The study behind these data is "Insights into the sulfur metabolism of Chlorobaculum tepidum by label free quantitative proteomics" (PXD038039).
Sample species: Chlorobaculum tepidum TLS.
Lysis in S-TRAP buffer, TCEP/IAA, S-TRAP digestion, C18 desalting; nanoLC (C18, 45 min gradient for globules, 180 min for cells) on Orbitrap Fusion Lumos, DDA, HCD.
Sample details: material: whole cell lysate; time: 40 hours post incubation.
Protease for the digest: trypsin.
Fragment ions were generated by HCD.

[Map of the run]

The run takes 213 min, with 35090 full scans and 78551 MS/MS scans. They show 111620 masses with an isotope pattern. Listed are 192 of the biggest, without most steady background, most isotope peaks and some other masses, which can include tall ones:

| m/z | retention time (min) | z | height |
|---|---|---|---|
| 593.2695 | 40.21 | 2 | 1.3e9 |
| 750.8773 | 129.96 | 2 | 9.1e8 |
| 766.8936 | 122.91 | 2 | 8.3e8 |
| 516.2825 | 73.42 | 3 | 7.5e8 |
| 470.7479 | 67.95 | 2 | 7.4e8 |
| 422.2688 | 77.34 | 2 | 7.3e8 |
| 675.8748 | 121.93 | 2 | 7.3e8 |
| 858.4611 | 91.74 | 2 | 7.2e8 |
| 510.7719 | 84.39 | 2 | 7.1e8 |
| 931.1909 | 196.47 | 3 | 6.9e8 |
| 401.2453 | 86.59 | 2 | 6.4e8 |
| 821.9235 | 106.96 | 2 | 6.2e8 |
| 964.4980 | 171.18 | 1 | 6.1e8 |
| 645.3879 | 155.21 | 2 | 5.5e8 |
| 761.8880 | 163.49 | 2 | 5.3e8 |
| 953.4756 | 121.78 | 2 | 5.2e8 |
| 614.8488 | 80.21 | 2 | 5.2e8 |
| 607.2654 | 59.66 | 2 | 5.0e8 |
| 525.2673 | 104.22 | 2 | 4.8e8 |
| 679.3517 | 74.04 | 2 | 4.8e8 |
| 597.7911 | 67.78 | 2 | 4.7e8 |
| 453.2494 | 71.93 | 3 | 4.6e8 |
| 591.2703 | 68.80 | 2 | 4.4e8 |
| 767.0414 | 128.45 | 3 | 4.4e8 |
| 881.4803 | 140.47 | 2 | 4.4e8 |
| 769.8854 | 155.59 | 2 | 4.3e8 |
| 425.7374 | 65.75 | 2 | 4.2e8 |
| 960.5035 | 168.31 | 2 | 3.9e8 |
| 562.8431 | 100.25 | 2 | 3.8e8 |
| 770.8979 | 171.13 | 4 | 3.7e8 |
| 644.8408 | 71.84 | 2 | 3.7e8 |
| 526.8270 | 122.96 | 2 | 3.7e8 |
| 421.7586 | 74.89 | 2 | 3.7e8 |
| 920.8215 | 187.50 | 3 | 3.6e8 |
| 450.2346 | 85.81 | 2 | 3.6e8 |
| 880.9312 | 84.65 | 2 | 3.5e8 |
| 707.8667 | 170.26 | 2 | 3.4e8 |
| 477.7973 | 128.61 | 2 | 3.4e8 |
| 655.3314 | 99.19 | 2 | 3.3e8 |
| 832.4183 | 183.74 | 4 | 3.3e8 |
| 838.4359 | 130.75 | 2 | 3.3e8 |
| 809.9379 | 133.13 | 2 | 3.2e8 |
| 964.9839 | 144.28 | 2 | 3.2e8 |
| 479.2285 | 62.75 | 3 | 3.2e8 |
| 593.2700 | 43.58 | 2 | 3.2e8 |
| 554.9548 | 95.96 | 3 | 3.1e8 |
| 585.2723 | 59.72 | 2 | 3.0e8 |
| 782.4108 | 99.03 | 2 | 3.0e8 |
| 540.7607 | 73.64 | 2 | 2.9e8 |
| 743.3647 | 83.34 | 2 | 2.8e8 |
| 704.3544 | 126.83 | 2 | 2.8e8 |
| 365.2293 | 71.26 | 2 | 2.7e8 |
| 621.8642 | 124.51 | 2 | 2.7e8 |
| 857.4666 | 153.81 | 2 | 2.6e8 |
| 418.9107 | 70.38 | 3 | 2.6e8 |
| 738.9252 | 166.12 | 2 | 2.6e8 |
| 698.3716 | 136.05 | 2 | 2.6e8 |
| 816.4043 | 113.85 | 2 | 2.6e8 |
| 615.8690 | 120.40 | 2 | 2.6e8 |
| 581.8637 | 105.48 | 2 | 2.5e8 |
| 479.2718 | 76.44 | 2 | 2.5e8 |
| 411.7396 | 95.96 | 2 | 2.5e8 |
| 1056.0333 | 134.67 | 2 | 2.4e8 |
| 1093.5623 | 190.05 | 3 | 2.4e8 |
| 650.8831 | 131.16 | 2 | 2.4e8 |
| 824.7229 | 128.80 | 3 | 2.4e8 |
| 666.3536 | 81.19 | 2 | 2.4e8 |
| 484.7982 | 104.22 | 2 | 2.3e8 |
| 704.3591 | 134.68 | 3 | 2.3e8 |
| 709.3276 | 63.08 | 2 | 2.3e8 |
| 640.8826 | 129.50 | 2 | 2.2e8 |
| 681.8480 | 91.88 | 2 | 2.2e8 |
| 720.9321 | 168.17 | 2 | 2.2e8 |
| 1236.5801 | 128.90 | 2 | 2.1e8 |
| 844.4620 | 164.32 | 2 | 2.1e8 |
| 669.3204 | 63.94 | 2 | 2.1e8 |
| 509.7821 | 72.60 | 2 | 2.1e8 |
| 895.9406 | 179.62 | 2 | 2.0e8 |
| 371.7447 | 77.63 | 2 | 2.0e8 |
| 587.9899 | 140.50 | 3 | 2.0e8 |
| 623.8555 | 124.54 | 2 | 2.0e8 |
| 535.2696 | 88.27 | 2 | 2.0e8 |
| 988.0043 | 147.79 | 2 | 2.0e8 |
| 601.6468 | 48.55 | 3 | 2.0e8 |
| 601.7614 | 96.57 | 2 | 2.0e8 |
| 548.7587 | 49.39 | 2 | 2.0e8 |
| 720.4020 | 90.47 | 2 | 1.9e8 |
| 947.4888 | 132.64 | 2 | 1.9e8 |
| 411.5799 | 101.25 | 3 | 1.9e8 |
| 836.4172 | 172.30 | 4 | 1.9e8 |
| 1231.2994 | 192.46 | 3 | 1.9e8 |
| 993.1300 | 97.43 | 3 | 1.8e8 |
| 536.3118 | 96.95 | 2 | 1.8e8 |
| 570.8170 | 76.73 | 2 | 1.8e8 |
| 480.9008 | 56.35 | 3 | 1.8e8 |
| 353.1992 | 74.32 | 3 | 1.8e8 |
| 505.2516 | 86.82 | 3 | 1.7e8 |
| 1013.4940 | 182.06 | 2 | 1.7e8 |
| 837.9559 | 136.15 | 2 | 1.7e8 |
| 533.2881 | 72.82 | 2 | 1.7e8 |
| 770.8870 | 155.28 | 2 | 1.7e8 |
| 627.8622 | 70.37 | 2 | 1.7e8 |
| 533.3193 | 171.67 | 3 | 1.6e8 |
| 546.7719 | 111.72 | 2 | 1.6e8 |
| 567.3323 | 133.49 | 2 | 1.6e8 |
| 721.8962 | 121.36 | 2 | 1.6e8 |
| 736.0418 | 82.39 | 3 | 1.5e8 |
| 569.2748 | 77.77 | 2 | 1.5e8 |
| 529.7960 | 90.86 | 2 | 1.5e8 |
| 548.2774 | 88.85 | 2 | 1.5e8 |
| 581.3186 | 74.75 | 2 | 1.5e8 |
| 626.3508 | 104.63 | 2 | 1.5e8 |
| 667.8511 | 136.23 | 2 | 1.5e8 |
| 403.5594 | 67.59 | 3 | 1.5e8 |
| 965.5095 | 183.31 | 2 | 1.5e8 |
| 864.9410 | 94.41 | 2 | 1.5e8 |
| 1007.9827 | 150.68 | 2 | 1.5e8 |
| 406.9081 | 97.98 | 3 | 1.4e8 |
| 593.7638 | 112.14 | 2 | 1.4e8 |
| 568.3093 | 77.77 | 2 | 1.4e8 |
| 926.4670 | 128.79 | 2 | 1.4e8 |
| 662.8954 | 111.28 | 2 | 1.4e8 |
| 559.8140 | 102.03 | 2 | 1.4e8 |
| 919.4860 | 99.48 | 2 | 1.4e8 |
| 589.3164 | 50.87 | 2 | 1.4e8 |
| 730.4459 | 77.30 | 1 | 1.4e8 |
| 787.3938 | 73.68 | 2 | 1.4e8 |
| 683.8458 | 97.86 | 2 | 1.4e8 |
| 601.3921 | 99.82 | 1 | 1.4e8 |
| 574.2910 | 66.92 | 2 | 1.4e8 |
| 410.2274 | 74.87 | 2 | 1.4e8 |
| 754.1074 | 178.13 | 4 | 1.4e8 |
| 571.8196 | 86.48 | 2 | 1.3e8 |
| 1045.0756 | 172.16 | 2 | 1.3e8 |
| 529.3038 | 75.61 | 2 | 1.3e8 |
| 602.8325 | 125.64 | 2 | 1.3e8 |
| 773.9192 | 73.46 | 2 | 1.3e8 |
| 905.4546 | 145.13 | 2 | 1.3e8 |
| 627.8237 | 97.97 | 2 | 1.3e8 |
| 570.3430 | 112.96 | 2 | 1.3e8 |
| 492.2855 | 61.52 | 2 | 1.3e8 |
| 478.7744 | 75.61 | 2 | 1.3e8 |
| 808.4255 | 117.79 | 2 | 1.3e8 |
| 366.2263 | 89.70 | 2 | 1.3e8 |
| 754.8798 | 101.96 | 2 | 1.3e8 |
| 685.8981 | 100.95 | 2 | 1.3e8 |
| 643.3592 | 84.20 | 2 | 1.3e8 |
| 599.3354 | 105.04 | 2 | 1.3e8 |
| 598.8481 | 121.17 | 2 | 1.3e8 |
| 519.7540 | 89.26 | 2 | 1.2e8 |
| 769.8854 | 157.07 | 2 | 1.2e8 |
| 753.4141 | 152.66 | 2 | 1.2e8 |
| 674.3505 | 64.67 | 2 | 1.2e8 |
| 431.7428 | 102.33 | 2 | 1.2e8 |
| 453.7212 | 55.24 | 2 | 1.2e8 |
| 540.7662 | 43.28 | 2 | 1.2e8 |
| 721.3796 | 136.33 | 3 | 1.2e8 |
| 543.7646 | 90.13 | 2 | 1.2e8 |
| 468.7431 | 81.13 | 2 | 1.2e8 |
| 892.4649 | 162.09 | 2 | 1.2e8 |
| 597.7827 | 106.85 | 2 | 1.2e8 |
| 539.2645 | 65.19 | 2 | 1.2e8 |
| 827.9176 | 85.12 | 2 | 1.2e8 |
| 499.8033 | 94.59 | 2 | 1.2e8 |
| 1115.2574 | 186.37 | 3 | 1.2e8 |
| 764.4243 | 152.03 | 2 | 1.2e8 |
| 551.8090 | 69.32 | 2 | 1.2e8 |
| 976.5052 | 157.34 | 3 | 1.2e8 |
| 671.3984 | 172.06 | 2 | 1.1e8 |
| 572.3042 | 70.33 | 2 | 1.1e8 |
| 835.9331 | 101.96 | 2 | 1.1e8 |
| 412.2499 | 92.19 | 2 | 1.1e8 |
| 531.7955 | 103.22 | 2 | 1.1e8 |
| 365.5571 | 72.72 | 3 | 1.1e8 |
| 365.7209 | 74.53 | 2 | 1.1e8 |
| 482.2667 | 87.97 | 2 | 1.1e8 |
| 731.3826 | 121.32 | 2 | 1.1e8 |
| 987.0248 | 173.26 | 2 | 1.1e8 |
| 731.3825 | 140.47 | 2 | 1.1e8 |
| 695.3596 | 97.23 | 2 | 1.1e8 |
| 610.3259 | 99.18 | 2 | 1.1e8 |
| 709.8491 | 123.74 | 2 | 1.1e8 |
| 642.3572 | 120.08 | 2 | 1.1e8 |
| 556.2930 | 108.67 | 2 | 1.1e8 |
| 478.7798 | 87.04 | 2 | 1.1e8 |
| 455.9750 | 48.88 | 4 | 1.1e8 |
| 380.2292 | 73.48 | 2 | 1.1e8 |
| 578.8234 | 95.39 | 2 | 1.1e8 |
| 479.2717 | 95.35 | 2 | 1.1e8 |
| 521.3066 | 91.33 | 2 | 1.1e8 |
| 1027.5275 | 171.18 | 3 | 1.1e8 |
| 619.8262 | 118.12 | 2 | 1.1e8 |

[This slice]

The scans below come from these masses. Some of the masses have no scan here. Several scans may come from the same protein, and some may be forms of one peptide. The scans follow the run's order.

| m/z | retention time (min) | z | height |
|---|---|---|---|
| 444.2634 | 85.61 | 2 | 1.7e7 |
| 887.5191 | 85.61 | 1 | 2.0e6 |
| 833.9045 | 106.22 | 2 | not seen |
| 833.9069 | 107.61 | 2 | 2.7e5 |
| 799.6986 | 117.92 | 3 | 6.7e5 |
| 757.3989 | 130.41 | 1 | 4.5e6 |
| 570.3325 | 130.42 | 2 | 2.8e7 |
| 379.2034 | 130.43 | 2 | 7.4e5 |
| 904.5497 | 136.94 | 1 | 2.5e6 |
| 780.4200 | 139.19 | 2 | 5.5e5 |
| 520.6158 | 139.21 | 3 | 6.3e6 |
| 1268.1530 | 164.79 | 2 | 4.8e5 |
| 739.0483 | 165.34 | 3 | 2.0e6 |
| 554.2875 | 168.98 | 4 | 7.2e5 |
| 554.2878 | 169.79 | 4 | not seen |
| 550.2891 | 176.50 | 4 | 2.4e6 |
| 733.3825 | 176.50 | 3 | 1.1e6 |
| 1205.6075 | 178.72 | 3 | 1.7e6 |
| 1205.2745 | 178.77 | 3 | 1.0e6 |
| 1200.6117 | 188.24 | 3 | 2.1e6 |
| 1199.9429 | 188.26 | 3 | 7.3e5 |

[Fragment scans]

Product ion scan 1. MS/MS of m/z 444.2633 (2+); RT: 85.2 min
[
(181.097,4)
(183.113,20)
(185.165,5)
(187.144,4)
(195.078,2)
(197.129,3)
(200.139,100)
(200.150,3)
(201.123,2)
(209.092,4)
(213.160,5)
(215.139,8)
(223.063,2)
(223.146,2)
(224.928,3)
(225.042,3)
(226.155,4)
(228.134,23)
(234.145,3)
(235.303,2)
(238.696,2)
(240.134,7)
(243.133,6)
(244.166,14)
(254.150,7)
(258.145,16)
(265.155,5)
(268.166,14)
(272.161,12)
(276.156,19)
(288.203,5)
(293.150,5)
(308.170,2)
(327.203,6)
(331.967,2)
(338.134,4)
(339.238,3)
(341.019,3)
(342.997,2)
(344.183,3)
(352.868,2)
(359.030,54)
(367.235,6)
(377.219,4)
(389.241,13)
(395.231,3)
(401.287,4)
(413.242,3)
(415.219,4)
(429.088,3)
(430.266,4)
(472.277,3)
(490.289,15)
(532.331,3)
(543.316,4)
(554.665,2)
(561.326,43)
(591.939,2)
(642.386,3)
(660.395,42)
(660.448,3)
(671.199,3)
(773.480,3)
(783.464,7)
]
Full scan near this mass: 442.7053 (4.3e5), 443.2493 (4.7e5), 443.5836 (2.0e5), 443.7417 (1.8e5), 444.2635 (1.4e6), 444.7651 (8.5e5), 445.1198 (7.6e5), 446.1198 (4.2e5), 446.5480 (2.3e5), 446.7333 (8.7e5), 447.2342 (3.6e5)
Suggested sequence: NLVATLEK
Certainty: confident
Protein: Lipoprotein (CT1178, Q8KD76)
Peak assignments: 276.156 is y2, 389.241 is y3, 490.289 is y4, 561.326 is y5, 660.395 is y6, 773.480 is y7, 228.134 is b2, 327.203 is b3, 258.145 is y2-H2O, 472.277 is y4-H2O, 543.316 is y5-H2O, 272.161 is y5-H2O(2+), 642.386 is y6-H2O, 200.139 is a2, 185.165 is internal LV-CO, 187.144 is internal TL-CO, 197.129 is internal TL-H2O, 213.160 is internal LV, 215.139 is internal TL, 243.133 is internal LE, 344.183 is internal TLE, 415.219 is internal ATLE

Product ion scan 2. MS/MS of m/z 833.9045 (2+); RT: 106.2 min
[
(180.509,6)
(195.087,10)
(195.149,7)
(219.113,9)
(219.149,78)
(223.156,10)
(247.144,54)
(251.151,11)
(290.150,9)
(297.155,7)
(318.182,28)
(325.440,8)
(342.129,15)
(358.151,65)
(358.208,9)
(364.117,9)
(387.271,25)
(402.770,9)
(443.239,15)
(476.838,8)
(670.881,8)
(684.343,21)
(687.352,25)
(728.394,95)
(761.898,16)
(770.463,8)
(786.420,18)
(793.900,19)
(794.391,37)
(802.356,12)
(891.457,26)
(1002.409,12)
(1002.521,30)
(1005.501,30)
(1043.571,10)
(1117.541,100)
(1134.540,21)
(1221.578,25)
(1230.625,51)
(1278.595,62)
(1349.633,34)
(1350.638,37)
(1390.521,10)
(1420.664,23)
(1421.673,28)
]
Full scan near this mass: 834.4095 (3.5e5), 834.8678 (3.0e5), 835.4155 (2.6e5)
Suggested sequence: VFAAGSENYPEDIVR
Certainty: confident
Protein: UDP-N-acetylmuramate:L-alanyl-gamma-D-glutamyl-meso-diaminopimelate ligase (mpl, Q8KCE3)
Peak assignments: 387.271 is y3, 728.394 is y6, 891.457 is y7, 1005.501 is y8, 1134.540 is y9, 1221.578 is y10, 1278.595 is y11, 1349.633 is y12, 1420.664 is y13, 247.144 is b2, 318.182 is b3, 219.149 is a2, 219.113 is internal FA, 290.150 is internal FAA, 342.129 is internal PED, 1350.638 is y12 M+1, 1421.673 is y13 M+1

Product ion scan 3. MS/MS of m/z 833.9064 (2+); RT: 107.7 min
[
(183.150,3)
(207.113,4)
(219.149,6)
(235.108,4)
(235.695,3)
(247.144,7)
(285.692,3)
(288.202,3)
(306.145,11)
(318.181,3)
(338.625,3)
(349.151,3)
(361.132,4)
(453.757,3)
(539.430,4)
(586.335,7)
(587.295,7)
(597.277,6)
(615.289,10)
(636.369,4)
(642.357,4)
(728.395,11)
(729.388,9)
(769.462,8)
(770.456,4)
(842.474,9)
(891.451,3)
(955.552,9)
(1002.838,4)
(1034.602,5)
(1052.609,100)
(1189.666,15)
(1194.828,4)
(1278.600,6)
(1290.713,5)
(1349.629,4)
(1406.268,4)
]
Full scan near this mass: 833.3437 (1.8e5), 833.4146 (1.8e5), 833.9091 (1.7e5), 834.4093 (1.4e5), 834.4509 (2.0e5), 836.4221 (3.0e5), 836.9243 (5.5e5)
The same precursor as scan 2. The peaks in common include scan 2's b2, b3, y6, y7, y11 and y12.
Suggested sequence: VFAAGSENYPEDIVR
Certainty: probable
Protein: UDP-N-acetylmuramate:L-alanyl-gamma-D-glutamyl-meso-diaminopimelate ligase (mpl, Q8KCE3)
Peak assignments: 728.395 is y6, 891.451 is y7, 1278.600 is y11, 1349.629 is y12, 247.144 is b2, 318.181 is b3, 219.149 is a2

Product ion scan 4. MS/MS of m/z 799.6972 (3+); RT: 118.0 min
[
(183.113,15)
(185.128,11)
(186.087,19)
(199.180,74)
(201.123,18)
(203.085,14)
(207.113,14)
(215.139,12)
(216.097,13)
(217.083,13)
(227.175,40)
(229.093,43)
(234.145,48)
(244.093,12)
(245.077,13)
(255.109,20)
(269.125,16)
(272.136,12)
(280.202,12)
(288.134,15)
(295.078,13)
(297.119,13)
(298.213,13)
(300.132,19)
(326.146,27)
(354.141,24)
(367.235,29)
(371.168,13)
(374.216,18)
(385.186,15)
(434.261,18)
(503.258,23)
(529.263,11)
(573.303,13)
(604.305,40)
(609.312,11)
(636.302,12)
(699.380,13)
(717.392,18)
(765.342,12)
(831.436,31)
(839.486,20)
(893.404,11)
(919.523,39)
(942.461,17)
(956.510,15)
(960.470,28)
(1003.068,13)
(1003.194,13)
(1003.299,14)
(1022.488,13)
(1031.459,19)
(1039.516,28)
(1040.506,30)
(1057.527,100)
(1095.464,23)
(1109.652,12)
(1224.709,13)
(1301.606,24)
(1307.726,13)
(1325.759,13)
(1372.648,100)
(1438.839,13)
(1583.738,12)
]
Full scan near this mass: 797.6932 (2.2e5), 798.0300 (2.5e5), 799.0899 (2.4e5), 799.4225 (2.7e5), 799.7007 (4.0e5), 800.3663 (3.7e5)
Suggested sequence: LTNTVDVMDEAISDQEDQM[Oxidation]VK
Certainty: probable
Protein: Lipoprotein (CT1178, Q8KD76)
Peak assignments: 636.302 is y5, 765.342 is y6, 893.404 is y7, 1095.464 is y9, 215.139 is b2, 1031.459 is y9-CH4SO

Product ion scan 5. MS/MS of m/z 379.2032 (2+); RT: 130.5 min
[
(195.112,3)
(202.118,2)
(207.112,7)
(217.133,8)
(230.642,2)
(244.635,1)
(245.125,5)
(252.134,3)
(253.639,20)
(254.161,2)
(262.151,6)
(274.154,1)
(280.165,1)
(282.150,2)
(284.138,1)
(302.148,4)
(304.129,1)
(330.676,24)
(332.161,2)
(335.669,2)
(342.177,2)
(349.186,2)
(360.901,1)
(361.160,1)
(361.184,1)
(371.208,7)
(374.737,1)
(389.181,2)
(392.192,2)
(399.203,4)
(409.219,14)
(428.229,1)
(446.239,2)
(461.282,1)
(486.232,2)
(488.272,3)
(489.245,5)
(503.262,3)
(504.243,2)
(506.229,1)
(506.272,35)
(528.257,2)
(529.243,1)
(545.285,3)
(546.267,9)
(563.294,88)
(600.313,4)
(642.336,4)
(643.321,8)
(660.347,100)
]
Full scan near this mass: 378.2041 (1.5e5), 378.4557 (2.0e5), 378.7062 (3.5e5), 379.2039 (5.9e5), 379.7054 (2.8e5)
Suggested sequence: PPGPFSR
Certainty: confident
Protein: Lipoprotein (CT1178, Q8KD76)
Peak assignments: 262.151 is y2, 409.219 is y3, 506.272 is y4, 253.639 is y4(2+), 563.294 is y5, 282.150 is y5(2+), 660.347 is y6, 330.676 is y6(2+), 195.112 is b2, 252.134 is b3, 349.186 is b4, 245.125 is y2-NH3, 392.192 is y3-NH3, 489.245 is y4-NH3, 244.635 is y4-H2O(2+), 545.285 is y5-H2O, 546.267 is y5-NH3, 642.336 is y6-H2O, 643.321 is y6-NH3, 302.148 is internal GPF, 332.161 is internal PFS, 389.181 is internal GPFS, 399.203 is internal PGPF, 486.232 is internal PGPFS

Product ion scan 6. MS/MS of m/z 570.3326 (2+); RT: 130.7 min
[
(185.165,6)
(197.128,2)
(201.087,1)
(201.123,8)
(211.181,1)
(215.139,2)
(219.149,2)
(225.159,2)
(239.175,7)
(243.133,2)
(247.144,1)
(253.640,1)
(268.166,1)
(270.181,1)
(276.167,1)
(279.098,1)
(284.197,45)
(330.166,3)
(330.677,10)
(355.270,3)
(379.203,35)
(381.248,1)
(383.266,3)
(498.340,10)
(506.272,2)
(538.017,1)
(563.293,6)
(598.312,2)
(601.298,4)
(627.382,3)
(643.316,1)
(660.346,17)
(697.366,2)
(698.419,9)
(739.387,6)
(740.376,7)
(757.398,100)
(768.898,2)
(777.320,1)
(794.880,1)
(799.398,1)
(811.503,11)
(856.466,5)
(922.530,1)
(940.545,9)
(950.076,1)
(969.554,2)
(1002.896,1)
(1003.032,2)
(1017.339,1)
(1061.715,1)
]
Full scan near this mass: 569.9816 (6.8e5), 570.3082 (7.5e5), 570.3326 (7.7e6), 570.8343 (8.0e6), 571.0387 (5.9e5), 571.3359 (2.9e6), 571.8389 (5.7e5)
Against scan 5, the neutral mass is about 382.26 Da heavier. The two peak together, so the shorter may have broken off the longer in the ion source. The peaks in common include scan 5's y4, y5, y6 and y6(2+).
Suggested sequence: GILVPPGPFSR
Certainty: confident
Protein: Lipoprotein (CT1178, Q8KD76)
Peak assignments: 506.272 is y4, 563.293 is y5, 660.346 is y6, 330.677 is y6(2+), 757.398 is y7, 379.203 is y7(2+), 856.466 is y8, 969.554 is y9, 284.197 is b3, 383.266 is b4, 643.316 is y6-NH3, 739.387 is y7-H2O, 740.376 is y7-NH3, 355.270 is a4, 197.128 is internal VP

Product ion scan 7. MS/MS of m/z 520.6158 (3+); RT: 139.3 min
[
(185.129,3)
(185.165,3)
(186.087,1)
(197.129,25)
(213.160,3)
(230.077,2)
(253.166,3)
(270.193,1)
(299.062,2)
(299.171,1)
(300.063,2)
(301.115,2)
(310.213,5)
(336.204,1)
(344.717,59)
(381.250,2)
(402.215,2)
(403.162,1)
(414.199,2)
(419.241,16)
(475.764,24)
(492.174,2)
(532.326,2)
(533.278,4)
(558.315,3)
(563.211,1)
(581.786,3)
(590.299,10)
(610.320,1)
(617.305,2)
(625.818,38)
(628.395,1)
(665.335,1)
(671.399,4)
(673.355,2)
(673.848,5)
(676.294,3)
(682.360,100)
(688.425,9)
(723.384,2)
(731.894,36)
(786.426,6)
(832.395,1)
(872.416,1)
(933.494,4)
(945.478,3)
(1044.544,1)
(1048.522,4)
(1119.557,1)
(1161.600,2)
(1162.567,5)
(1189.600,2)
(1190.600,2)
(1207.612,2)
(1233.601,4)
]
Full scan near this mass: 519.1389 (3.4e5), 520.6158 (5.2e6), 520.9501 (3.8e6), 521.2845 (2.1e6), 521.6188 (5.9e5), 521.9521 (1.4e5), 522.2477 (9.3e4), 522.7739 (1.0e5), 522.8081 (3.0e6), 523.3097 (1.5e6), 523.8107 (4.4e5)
Suggested sequence: PVLANDFDLRPFR
Certainty: confident
Protein: Lipoprotein (CT1178, Q8KD76)
Peak assignments: 419.241 is y3, 688.425 is y5, 344.717 is y5(2+), 475.764 is y7(2+), 533.278 is y8(2+), 590.299 is y9(2+), 625.818 is y10(2+), 682.360 is y11(2+), 731.894 is y12(2+), 197.129 is b2, 310.213 is b3, 381.250 is b4, 610.320 is b6, 872.416 is b8, 402.215 is y3-NH3, 558.315 is y4-NH3, 671.399 is y5-NH3, 336.204 is y5-NH3(2+), 786.426 is y6-NH3, 933.494 is y7-NH3, 1048.522 is y8-NH3, 1162.567 is y9-NH3, 581.786 is y9-NH3(2+), 1233.601 is y10-NH3, 617.305 is y10-NH3(2+), 673.355 is y11-H2O(2+), 673.848 is y11-NH3(2+), 723.384 is y12-NH3(2+), 185.129 is internal LA, 185.165 is internal VL-CO, 186.087 is internal AN, 213.160 is internal VL, 230.077 is internal ND, 270.193 is internal LR, 299.171 is internal LAN, 301.115 is internal AND, 414.199 is internal LAND, 492.174 is internal NDFD

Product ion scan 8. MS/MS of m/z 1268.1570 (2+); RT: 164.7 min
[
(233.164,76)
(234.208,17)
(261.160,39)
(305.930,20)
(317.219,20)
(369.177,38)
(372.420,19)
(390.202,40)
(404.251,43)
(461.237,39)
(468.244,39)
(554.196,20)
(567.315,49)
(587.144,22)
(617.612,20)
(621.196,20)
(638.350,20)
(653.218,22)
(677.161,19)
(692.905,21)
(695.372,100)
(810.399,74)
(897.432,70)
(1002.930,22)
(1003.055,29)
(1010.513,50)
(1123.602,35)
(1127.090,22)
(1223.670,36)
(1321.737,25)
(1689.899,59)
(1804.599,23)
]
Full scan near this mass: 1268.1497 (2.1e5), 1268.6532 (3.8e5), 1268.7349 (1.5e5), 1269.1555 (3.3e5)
Suggested sequence: FIEAEQQPGDVVVLLSN[Deamidated]GSFSGLK
Certainty: confident
Protein: UDP-N-acetylmuramate:L-alanyl-gamma-D-glutamyl-meso-diaminopimelate ligase (mpl, Q8KCE3)
Peak assignments: 317.219 is y3, 404.251 is y4, 638.350 is y6, 695.372 is y7, 810.399 is y8, 897.432 is y9, 1010.513 is y10, 1123.602 is y11, 1321.737 is y13, 1689.899 is y17, 261.160 is b2, 390.202 is b3, 461.237 is b4, 233.164 is a2, 369.177 is internal PGDV, 468.244 is internal PGDVV, 567.315 is internal PGDVVV

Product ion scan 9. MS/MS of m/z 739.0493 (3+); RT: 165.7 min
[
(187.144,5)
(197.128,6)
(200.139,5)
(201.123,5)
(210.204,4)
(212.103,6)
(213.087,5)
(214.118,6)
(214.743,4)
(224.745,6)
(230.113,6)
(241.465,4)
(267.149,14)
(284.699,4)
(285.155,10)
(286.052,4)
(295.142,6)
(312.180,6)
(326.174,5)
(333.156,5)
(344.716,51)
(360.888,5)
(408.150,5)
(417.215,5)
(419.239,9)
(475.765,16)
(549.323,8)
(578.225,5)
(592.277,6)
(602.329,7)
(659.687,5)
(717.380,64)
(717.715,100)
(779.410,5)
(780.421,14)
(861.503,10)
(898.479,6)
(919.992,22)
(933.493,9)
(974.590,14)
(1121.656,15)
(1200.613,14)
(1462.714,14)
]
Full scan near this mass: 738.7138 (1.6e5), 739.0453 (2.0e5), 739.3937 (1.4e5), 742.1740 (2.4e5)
Suggested sequence: FFGM[Oxidation]RPVLANDFDLRPFR at M+1
Certainty: probable
Protein: Lipoprotein (CT1178, Q8KD76)
Peak assignments: 419.239 is y3, 344.716 is y5(2+), 475.765 is y7(2+), 780.421 is y13(2+), 295.142 is b2, 933.493 is y7-NH3, 417.215 is b7-H2O(2+), 1200.613 is b11-CH4SO, 1462.714 is b13-CH4SO, 267.149 is a2, 717.380 is precursor-CH4SO(3+), 717.715 is precursor-CH4SO(3+) M+1

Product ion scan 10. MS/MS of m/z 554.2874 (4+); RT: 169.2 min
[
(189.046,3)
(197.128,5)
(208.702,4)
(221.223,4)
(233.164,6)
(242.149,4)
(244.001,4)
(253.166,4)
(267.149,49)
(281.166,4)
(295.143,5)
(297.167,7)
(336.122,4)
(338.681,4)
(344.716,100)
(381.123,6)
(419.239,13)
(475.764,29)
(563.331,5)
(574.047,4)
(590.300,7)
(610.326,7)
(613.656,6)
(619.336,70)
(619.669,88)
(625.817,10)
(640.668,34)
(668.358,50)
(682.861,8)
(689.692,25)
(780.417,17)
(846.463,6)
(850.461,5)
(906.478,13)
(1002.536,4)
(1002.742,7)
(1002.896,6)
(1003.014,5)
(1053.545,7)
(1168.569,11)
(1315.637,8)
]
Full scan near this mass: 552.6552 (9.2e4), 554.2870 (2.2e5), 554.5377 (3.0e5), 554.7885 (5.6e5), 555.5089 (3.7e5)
Against scan 7, this peptide measures about 654.29 Da heavier. Recurring here: scan 7's y3, y5(2+), y7(2+), y9(2+) and y10(2+).
Suggested sequence: FFGM[Oxidation]RPVLANDFDLRPFR
Certainty: probable
Protein: Lipoprotein (CT1178, Q8KD76)
Peak assignments: 419.239 is y3, 344.716 is y5(2+), 475.764 is y7(2+), 590.300 is y9(2+), 625.817 is y10(2+), 780.417 is y13(2+), 640.668 is y16(3+), 689.692 is y17(3+), 295.143 is b2, 267.149 is a2, 197.128 is internal PV

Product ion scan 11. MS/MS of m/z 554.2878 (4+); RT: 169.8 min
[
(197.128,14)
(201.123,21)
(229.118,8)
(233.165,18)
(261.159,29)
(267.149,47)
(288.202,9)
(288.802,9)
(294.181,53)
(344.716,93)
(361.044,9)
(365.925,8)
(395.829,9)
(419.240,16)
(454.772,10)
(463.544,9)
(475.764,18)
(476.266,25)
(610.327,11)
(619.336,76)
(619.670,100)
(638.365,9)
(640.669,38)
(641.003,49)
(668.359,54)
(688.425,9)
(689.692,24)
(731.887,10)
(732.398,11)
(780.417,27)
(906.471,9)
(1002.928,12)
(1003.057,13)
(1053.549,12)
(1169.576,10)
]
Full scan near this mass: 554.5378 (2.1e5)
The same precursor as scan 10. The peaks in common include that scan's y3, y5(2+), y7(2+), y13(2+), y16(3+) and y17(3+).
Suggested sequence: FFGM[Oxidation]RPVLANDFDLRPFR
Certainty: probable
Protein: Lipoprotein (CT1178, Q8KD76)
Peak assignments: 419.240 is y3, 688.425 is y5, 344.716 is y5(2+), 475.764 is y7(2+), 731.887 is y12(2+), 780.417 is y13(2+), 640.669 is y16(3+), 689.692 is y17(3+), 267.149 is a2, 641.003 is y16(3+) M+1

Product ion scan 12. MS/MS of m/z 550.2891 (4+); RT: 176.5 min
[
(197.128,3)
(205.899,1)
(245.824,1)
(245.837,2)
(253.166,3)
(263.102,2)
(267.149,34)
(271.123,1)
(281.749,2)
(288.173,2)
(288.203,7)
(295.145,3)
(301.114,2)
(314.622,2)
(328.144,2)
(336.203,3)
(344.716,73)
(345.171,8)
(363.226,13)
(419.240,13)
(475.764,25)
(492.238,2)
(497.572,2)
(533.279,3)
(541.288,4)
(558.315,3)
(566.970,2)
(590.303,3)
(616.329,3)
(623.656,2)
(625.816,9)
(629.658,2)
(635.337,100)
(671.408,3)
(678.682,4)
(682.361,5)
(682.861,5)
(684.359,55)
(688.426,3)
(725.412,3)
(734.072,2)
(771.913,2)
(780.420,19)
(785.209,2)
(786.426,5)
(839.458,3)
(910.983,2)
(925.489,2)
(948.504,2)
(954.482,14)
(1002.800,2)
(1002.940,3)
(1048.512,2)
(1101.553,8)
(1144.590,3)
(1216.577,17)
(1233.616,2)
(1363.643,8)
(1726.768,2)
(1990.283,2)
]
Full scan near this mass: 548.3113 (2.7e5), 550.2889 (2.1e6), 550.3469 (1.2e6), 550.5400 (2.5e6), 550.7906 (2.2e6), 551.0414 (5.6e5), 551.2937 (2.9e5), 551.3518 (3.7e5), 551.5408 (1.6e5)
Relative to scan 10, the neutral mass is about 15.99 Da lighter. The peaks in common include scan 10's b2, y3, y5(2+), y7(2+), y9(2+), y10(2+) and y13(2+). Shifted by that mass, divided by the ion's charge: that scan's y16(3+) to 635.337, y17(3+) to 684.359.
Suggested sequence: FFGMRPVLANDFDLRPFR
Certainty: confident
Protein: Lipoprotein (CT1178, Q8KD76)
Peak assignments: 419.240 is y3, 288.173 is y4(2+), 688.426 is y5, 344.716 is y5(2+), 475.764 is y7(2+), 533.279 is y8(2+), 590.303 is y9(2+), 625.816 is y10(2+), 682.361 is y11(2+), 780.420 is y13(2+), 616.329 is y15(3+), 635.337 is y16(3+), 684.359 is y17(3+), 295.145 is b2, 948.504 is b8, 558.315 is y4-NH3, 336.203 is y5-NH3(2+), 786.426 is y6-NH3, 1048.512 is y8-NH3, 771.913 is y13-NH3(2+), 267.149 is a2, 197.128 is internal PV, 263.102 is internal DF, 301.114 is internal AND, 345.171 is internal GMR, 492.238 is internal FGMR, 682.861 is y11(2+) M+1

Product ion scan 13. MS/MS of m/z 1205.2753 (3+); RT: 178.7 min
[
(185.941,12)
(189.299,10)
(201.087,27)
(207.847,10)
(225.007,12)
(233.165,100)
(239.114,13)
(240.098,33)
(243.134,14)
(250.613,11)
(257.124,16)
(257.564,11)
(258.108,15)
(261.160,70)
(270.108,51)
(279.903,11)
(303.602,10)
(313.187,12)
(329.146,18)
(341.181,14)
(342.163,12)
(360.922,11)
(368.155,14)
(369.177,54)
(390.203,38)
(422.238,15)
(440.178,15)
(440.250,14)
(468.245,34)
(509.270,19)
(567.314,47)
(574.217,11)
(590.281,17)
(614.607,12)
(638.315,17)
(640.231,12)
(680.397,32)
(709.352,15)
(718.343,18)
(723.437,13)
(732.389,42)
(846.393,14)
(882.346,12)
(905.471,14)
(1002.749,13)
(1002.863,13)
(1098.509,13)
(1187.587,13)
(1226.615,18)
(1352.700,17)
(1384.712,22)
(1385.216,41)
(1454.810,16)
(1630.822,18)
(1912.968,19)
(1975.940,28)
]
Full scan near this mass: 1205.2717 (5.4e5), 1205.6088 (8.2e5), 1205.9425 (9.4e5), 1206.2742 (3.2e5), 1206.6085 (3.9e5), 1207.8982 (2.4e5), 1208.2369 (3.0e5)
Compared with scan 8, the neutral mass is about 1078.50 Da heavier. Recurring here: that scan's b2 and b3. Shifted by that mass: that scan's y9 to 1975.940 (y18 here).
Suggested sequence: FIEAEQQPGDVVVLLSNGSFSGLKEM[Oxidation]LAESFQK
Certainty: probable
Protein: UDP-N-acetylmuramate:L-alanyl-gamma-D-glutamyl-meso-diaminopimelate ligase (mpl, Q8KCE3)
Peak assignments: 422.238 is y3, 509.270 is y4, 638.315 is y5, 709.352 is y6, 1098.509 is y9, 1226.615 is y10, 1630.822 is y14, 1975.940 is y18, 1384.712 is y26(2+), 261.160 is b2, 390.203 is b3, 590.281 is b5, 718.343 is b6, 846.393 is b7, 905.471 is y8-CH4SO, 233.165 is a2, 270.108 is internal PGD, 329.146 is internal AEQ, 369.177 is internal PGDV, 468.245 is internal PGDVV, 567.314 is internal PGDVVV, 1385.216 is y26(2+) M+1

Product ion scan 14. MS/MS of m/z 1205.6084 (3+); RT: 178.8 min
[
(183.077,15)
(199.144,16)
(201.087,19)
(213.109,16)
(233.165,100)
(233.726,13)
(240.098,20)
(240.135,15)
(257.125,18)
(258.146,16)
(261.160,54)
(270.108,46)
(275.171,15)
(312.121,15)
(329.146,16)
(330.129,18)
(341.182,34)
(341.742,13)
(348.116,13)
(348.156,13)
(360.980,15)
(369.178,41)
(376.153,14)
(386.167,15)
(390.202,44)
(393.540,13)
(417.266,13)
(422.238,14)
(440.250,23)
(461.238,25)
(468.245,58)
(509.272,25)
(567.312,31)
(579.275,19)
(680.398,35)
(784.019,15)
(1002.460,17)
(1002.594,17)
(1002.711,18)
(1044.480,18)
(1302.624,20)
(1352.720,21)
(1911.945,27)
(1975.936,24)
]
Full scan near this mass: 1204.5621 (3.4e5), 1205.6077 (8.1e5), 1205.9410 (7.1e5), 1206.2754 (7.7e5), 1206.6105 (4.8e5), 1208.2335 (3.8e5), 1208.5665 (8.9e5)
Suggested sequence: FIEAEQQPGDVVVLLSNGSFSGLKEM[Oxidation]LAESFQK at M+1
Certainty: possible
Protein: UDP-N-acetylmuramate:L-alanyl-gamma-D-glutamyl-meso-diaminopimelate ligase (mpl, Q8KCE3), if the peptide is right
Peak assignments: 275.171 is y2, 422.238 is y3, 509.272 is y4, 1975.936 is y18, 261.160 is b2, 390.202 is b3, 461.238 is b4, 258.146 is y2-NH3, 1911.945 is y18-CH4SO, 233.165 is a2, 270.108 is internal PGD, 312.121 is internal EAE-H2O, 329.146 is internal AEQ, 330.129 is internal EAE, 369.178 is internal PGDV, 386.167 is internal EQQ, 468.245 is internal PGDVV, 567.312 is internal PGDVVV

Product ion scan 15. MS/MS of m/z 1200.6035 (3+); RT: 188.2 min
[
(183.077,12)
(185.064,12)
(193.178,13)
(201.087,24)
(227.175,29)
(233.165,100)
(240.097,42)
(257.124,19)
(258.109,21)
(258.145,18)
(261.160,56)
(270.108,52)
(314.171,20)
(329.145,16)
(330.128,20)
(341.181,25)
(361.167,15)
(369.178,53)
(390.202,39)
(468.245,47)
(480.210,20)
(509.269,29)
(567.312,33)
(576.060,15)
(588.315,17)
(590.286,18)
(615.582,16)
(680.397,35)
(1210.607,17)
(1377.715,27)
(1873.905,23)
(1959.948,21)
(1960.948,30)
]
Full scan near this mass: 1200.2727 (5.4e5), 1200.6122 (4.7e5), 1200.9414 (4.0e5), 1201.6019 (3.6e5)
Suggested sequence: FIEAEQQPGDVVVLLSN[Deamidated]GSFSGLKEMLAESFQK at M+1
Certainty: possible
Protein: UDP-N-acetylmuramate:L-alanyl-gamma-D-glutamyl-meso-diaminopimelate ligase (mpl, Q8KCE3), if the peptide is right
Peak assignments: 509.269 is y4, 1210.607 is y10, 1873.905 is y17, 1960.948 is y18, 261.160 is b2, 390.202 is b3, 590.286 is b5, 258.145 is y2-NH3, 468.245 is y8-H2O(2+), 233.165 is a2, 183.077 is internal EA-H2O, 201.087 is internal EA, 227.175 is internal LL, 240.097 is internal EQ-H2O, 257.124 is internal QQ, 258.109 is internal EQ, 270.108 is internal PGD, 314.171 is internal IEA, 329.145 is internal AEQ, 330.128 is internal EAE, 369.178 is internal PGDV, 567.312 is internal PGDVVV

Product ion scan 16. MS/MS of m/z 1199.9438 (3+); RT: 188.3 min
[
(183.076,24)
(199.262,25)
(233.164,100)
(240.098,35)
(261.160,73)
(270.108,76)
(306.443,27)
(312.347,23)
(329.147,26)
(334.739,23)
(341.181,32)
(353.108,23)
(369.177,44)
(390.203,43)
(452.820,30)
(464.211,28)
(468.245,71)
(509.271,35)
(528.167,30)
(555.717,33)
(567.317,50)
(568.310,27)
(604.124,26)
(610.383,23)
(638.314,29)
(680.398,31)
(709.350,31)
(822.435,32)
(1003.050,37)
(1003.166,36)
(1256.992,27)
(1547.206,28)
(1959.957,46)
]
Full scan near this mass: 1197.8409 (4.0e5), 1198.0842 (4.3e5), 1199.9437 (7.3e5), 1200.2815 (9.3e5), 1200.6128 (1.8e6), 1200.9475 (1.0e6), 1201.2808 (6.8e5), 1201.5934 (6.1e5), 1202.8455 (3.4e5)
Against scan 13, this peptide measures about 15.99 Da lighter. Recurring here: scan 13's b2, b3, y4, y5 and y6. Moved by the same mass: scan 13's y18 to 1959.957.
Suggested sequence: FIEAEQQPGDVVVLLSNGSFSGLKEMLAESFQK
Certainty: possible
Protein: UDP-N-acetylmuramate:L-alanyl-gamma-D-glutamyl-meso-diaminopimelate ligase (mpl, Q8KCE3), if the peptide is right
Peak assignments: 509.271 is y4, 638.314 is y5, 709.350 is y6, 822.435 is y7, 1959.957 is y18, 261.160 is b2, 390.203 is b3, 233.164 is a2, 270.108 is internal PGD, 329.147 is internal AEQ, 369.177 is internal PGDV, 468.245 is internal PGDVV, 567.317 is internal PGDVVV

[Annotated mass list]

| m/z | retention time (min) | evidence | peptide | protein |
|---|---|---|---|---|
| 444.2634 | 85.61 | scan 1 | NLVATLEK | Lipoprotein (Q8KD76) |
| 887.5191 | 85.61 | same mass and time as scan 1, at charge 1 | NLVATLEK | Lipoprotein (Q8KD76) |
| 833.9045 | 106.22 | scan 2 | VFAAGSENYPEDIVR | mpl |
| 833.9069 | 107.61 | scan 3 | VFAAGSENYPEDIVR | mpl |
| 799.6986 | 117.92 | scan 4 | LTNTVDVMDEAISDQEDQM[Oxidation]VK | Lipoprotein (Q8KD76) |
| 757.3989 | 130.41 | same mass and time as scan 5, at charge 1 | PPGPFSR | Lipoprotein (Q8KD76) |
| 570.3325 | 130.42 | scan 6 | GILVPPGPFSR | Lipoprotein (Q8KD76) |
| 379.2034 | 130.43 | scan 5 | PPGPFSR | Lipoprotein (Q8KD76) |
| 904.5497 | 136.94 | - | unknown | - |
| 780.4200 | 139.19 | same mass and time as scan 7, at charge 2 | PVLANDFDLRPFR | Lipoprotein (Q8KD76) |
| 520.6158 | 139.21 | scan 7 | PVLANDFDLRPFR | Lipoprotein (Q8KD76) |
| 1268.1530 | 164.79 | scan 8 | FIEAEQQPGDVVVLLSN[Deamidated]GSFSGLK | mpl |
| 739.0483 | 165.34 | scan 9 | FFGM[Oxidation]RPVLANDFDLRPFR at M+1 | Lipoprotein (Q8KD76) |
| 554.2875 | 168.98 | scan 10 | FFGM[Oxidation]RPVLANDFDLRPFR | Lipoprotein (Q8KD76) |
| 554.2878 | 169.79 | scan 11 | FFGM[Oxidation]RPVLANDFDLRPFR | Lipoprotein (Q8KD76) |
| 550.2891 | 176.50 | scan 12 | FFGMRPVLANDFDLRPFR | Lipoprotein (Q8KD76) |
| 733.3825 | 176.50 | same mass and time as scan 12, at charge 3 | FFGMRPVLANDFDLRPFR | Lipoprotein (Q8KD76) |
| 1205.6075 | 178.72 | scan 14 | FIEAEQQPGDVVVLLSNGSFSGLKEM[Oxidation]LAESFQK at M+1 (uncertain) | mpl, if the peptide is right |
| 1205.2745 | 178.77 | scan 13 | FIEAEQQPGDVVVLLSNGSFSGLKEM[Oxidation]LAESFQK | mpl |
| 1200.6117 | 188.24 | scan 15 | FIEAEQQPGDVVVLLSN[Deamidated]GSFSGLKEMLAESFQK at M+1 (uncertain) | mpl, if the peptide is right |
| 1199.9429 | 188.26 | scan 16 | FIEAEQQPGDVVVLLSNGSFSGLKEMLAESFQK (uncertain) | mpl, if the peptide is right |

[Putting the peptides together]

- Scans 1, 4, 5, 6, 7, 9, 10, 11 and 12: 6 peptides of Lipoprotein (CT1178, Q8KD76). These scans cover residues 103-110, 157-177 and 192-220 of its 281 residues.
- Scans 2, 3, 8 and 13: 3 peptides of UDP-N-acetylmuramate:L-alanyl-gamma-D-glutamyl-meso-diaminopimelate ligase (mpl, Q8KCE3). These scans cover residues 425-472 of its 474 residues. Scans 14, 15 and 16 may belong here too.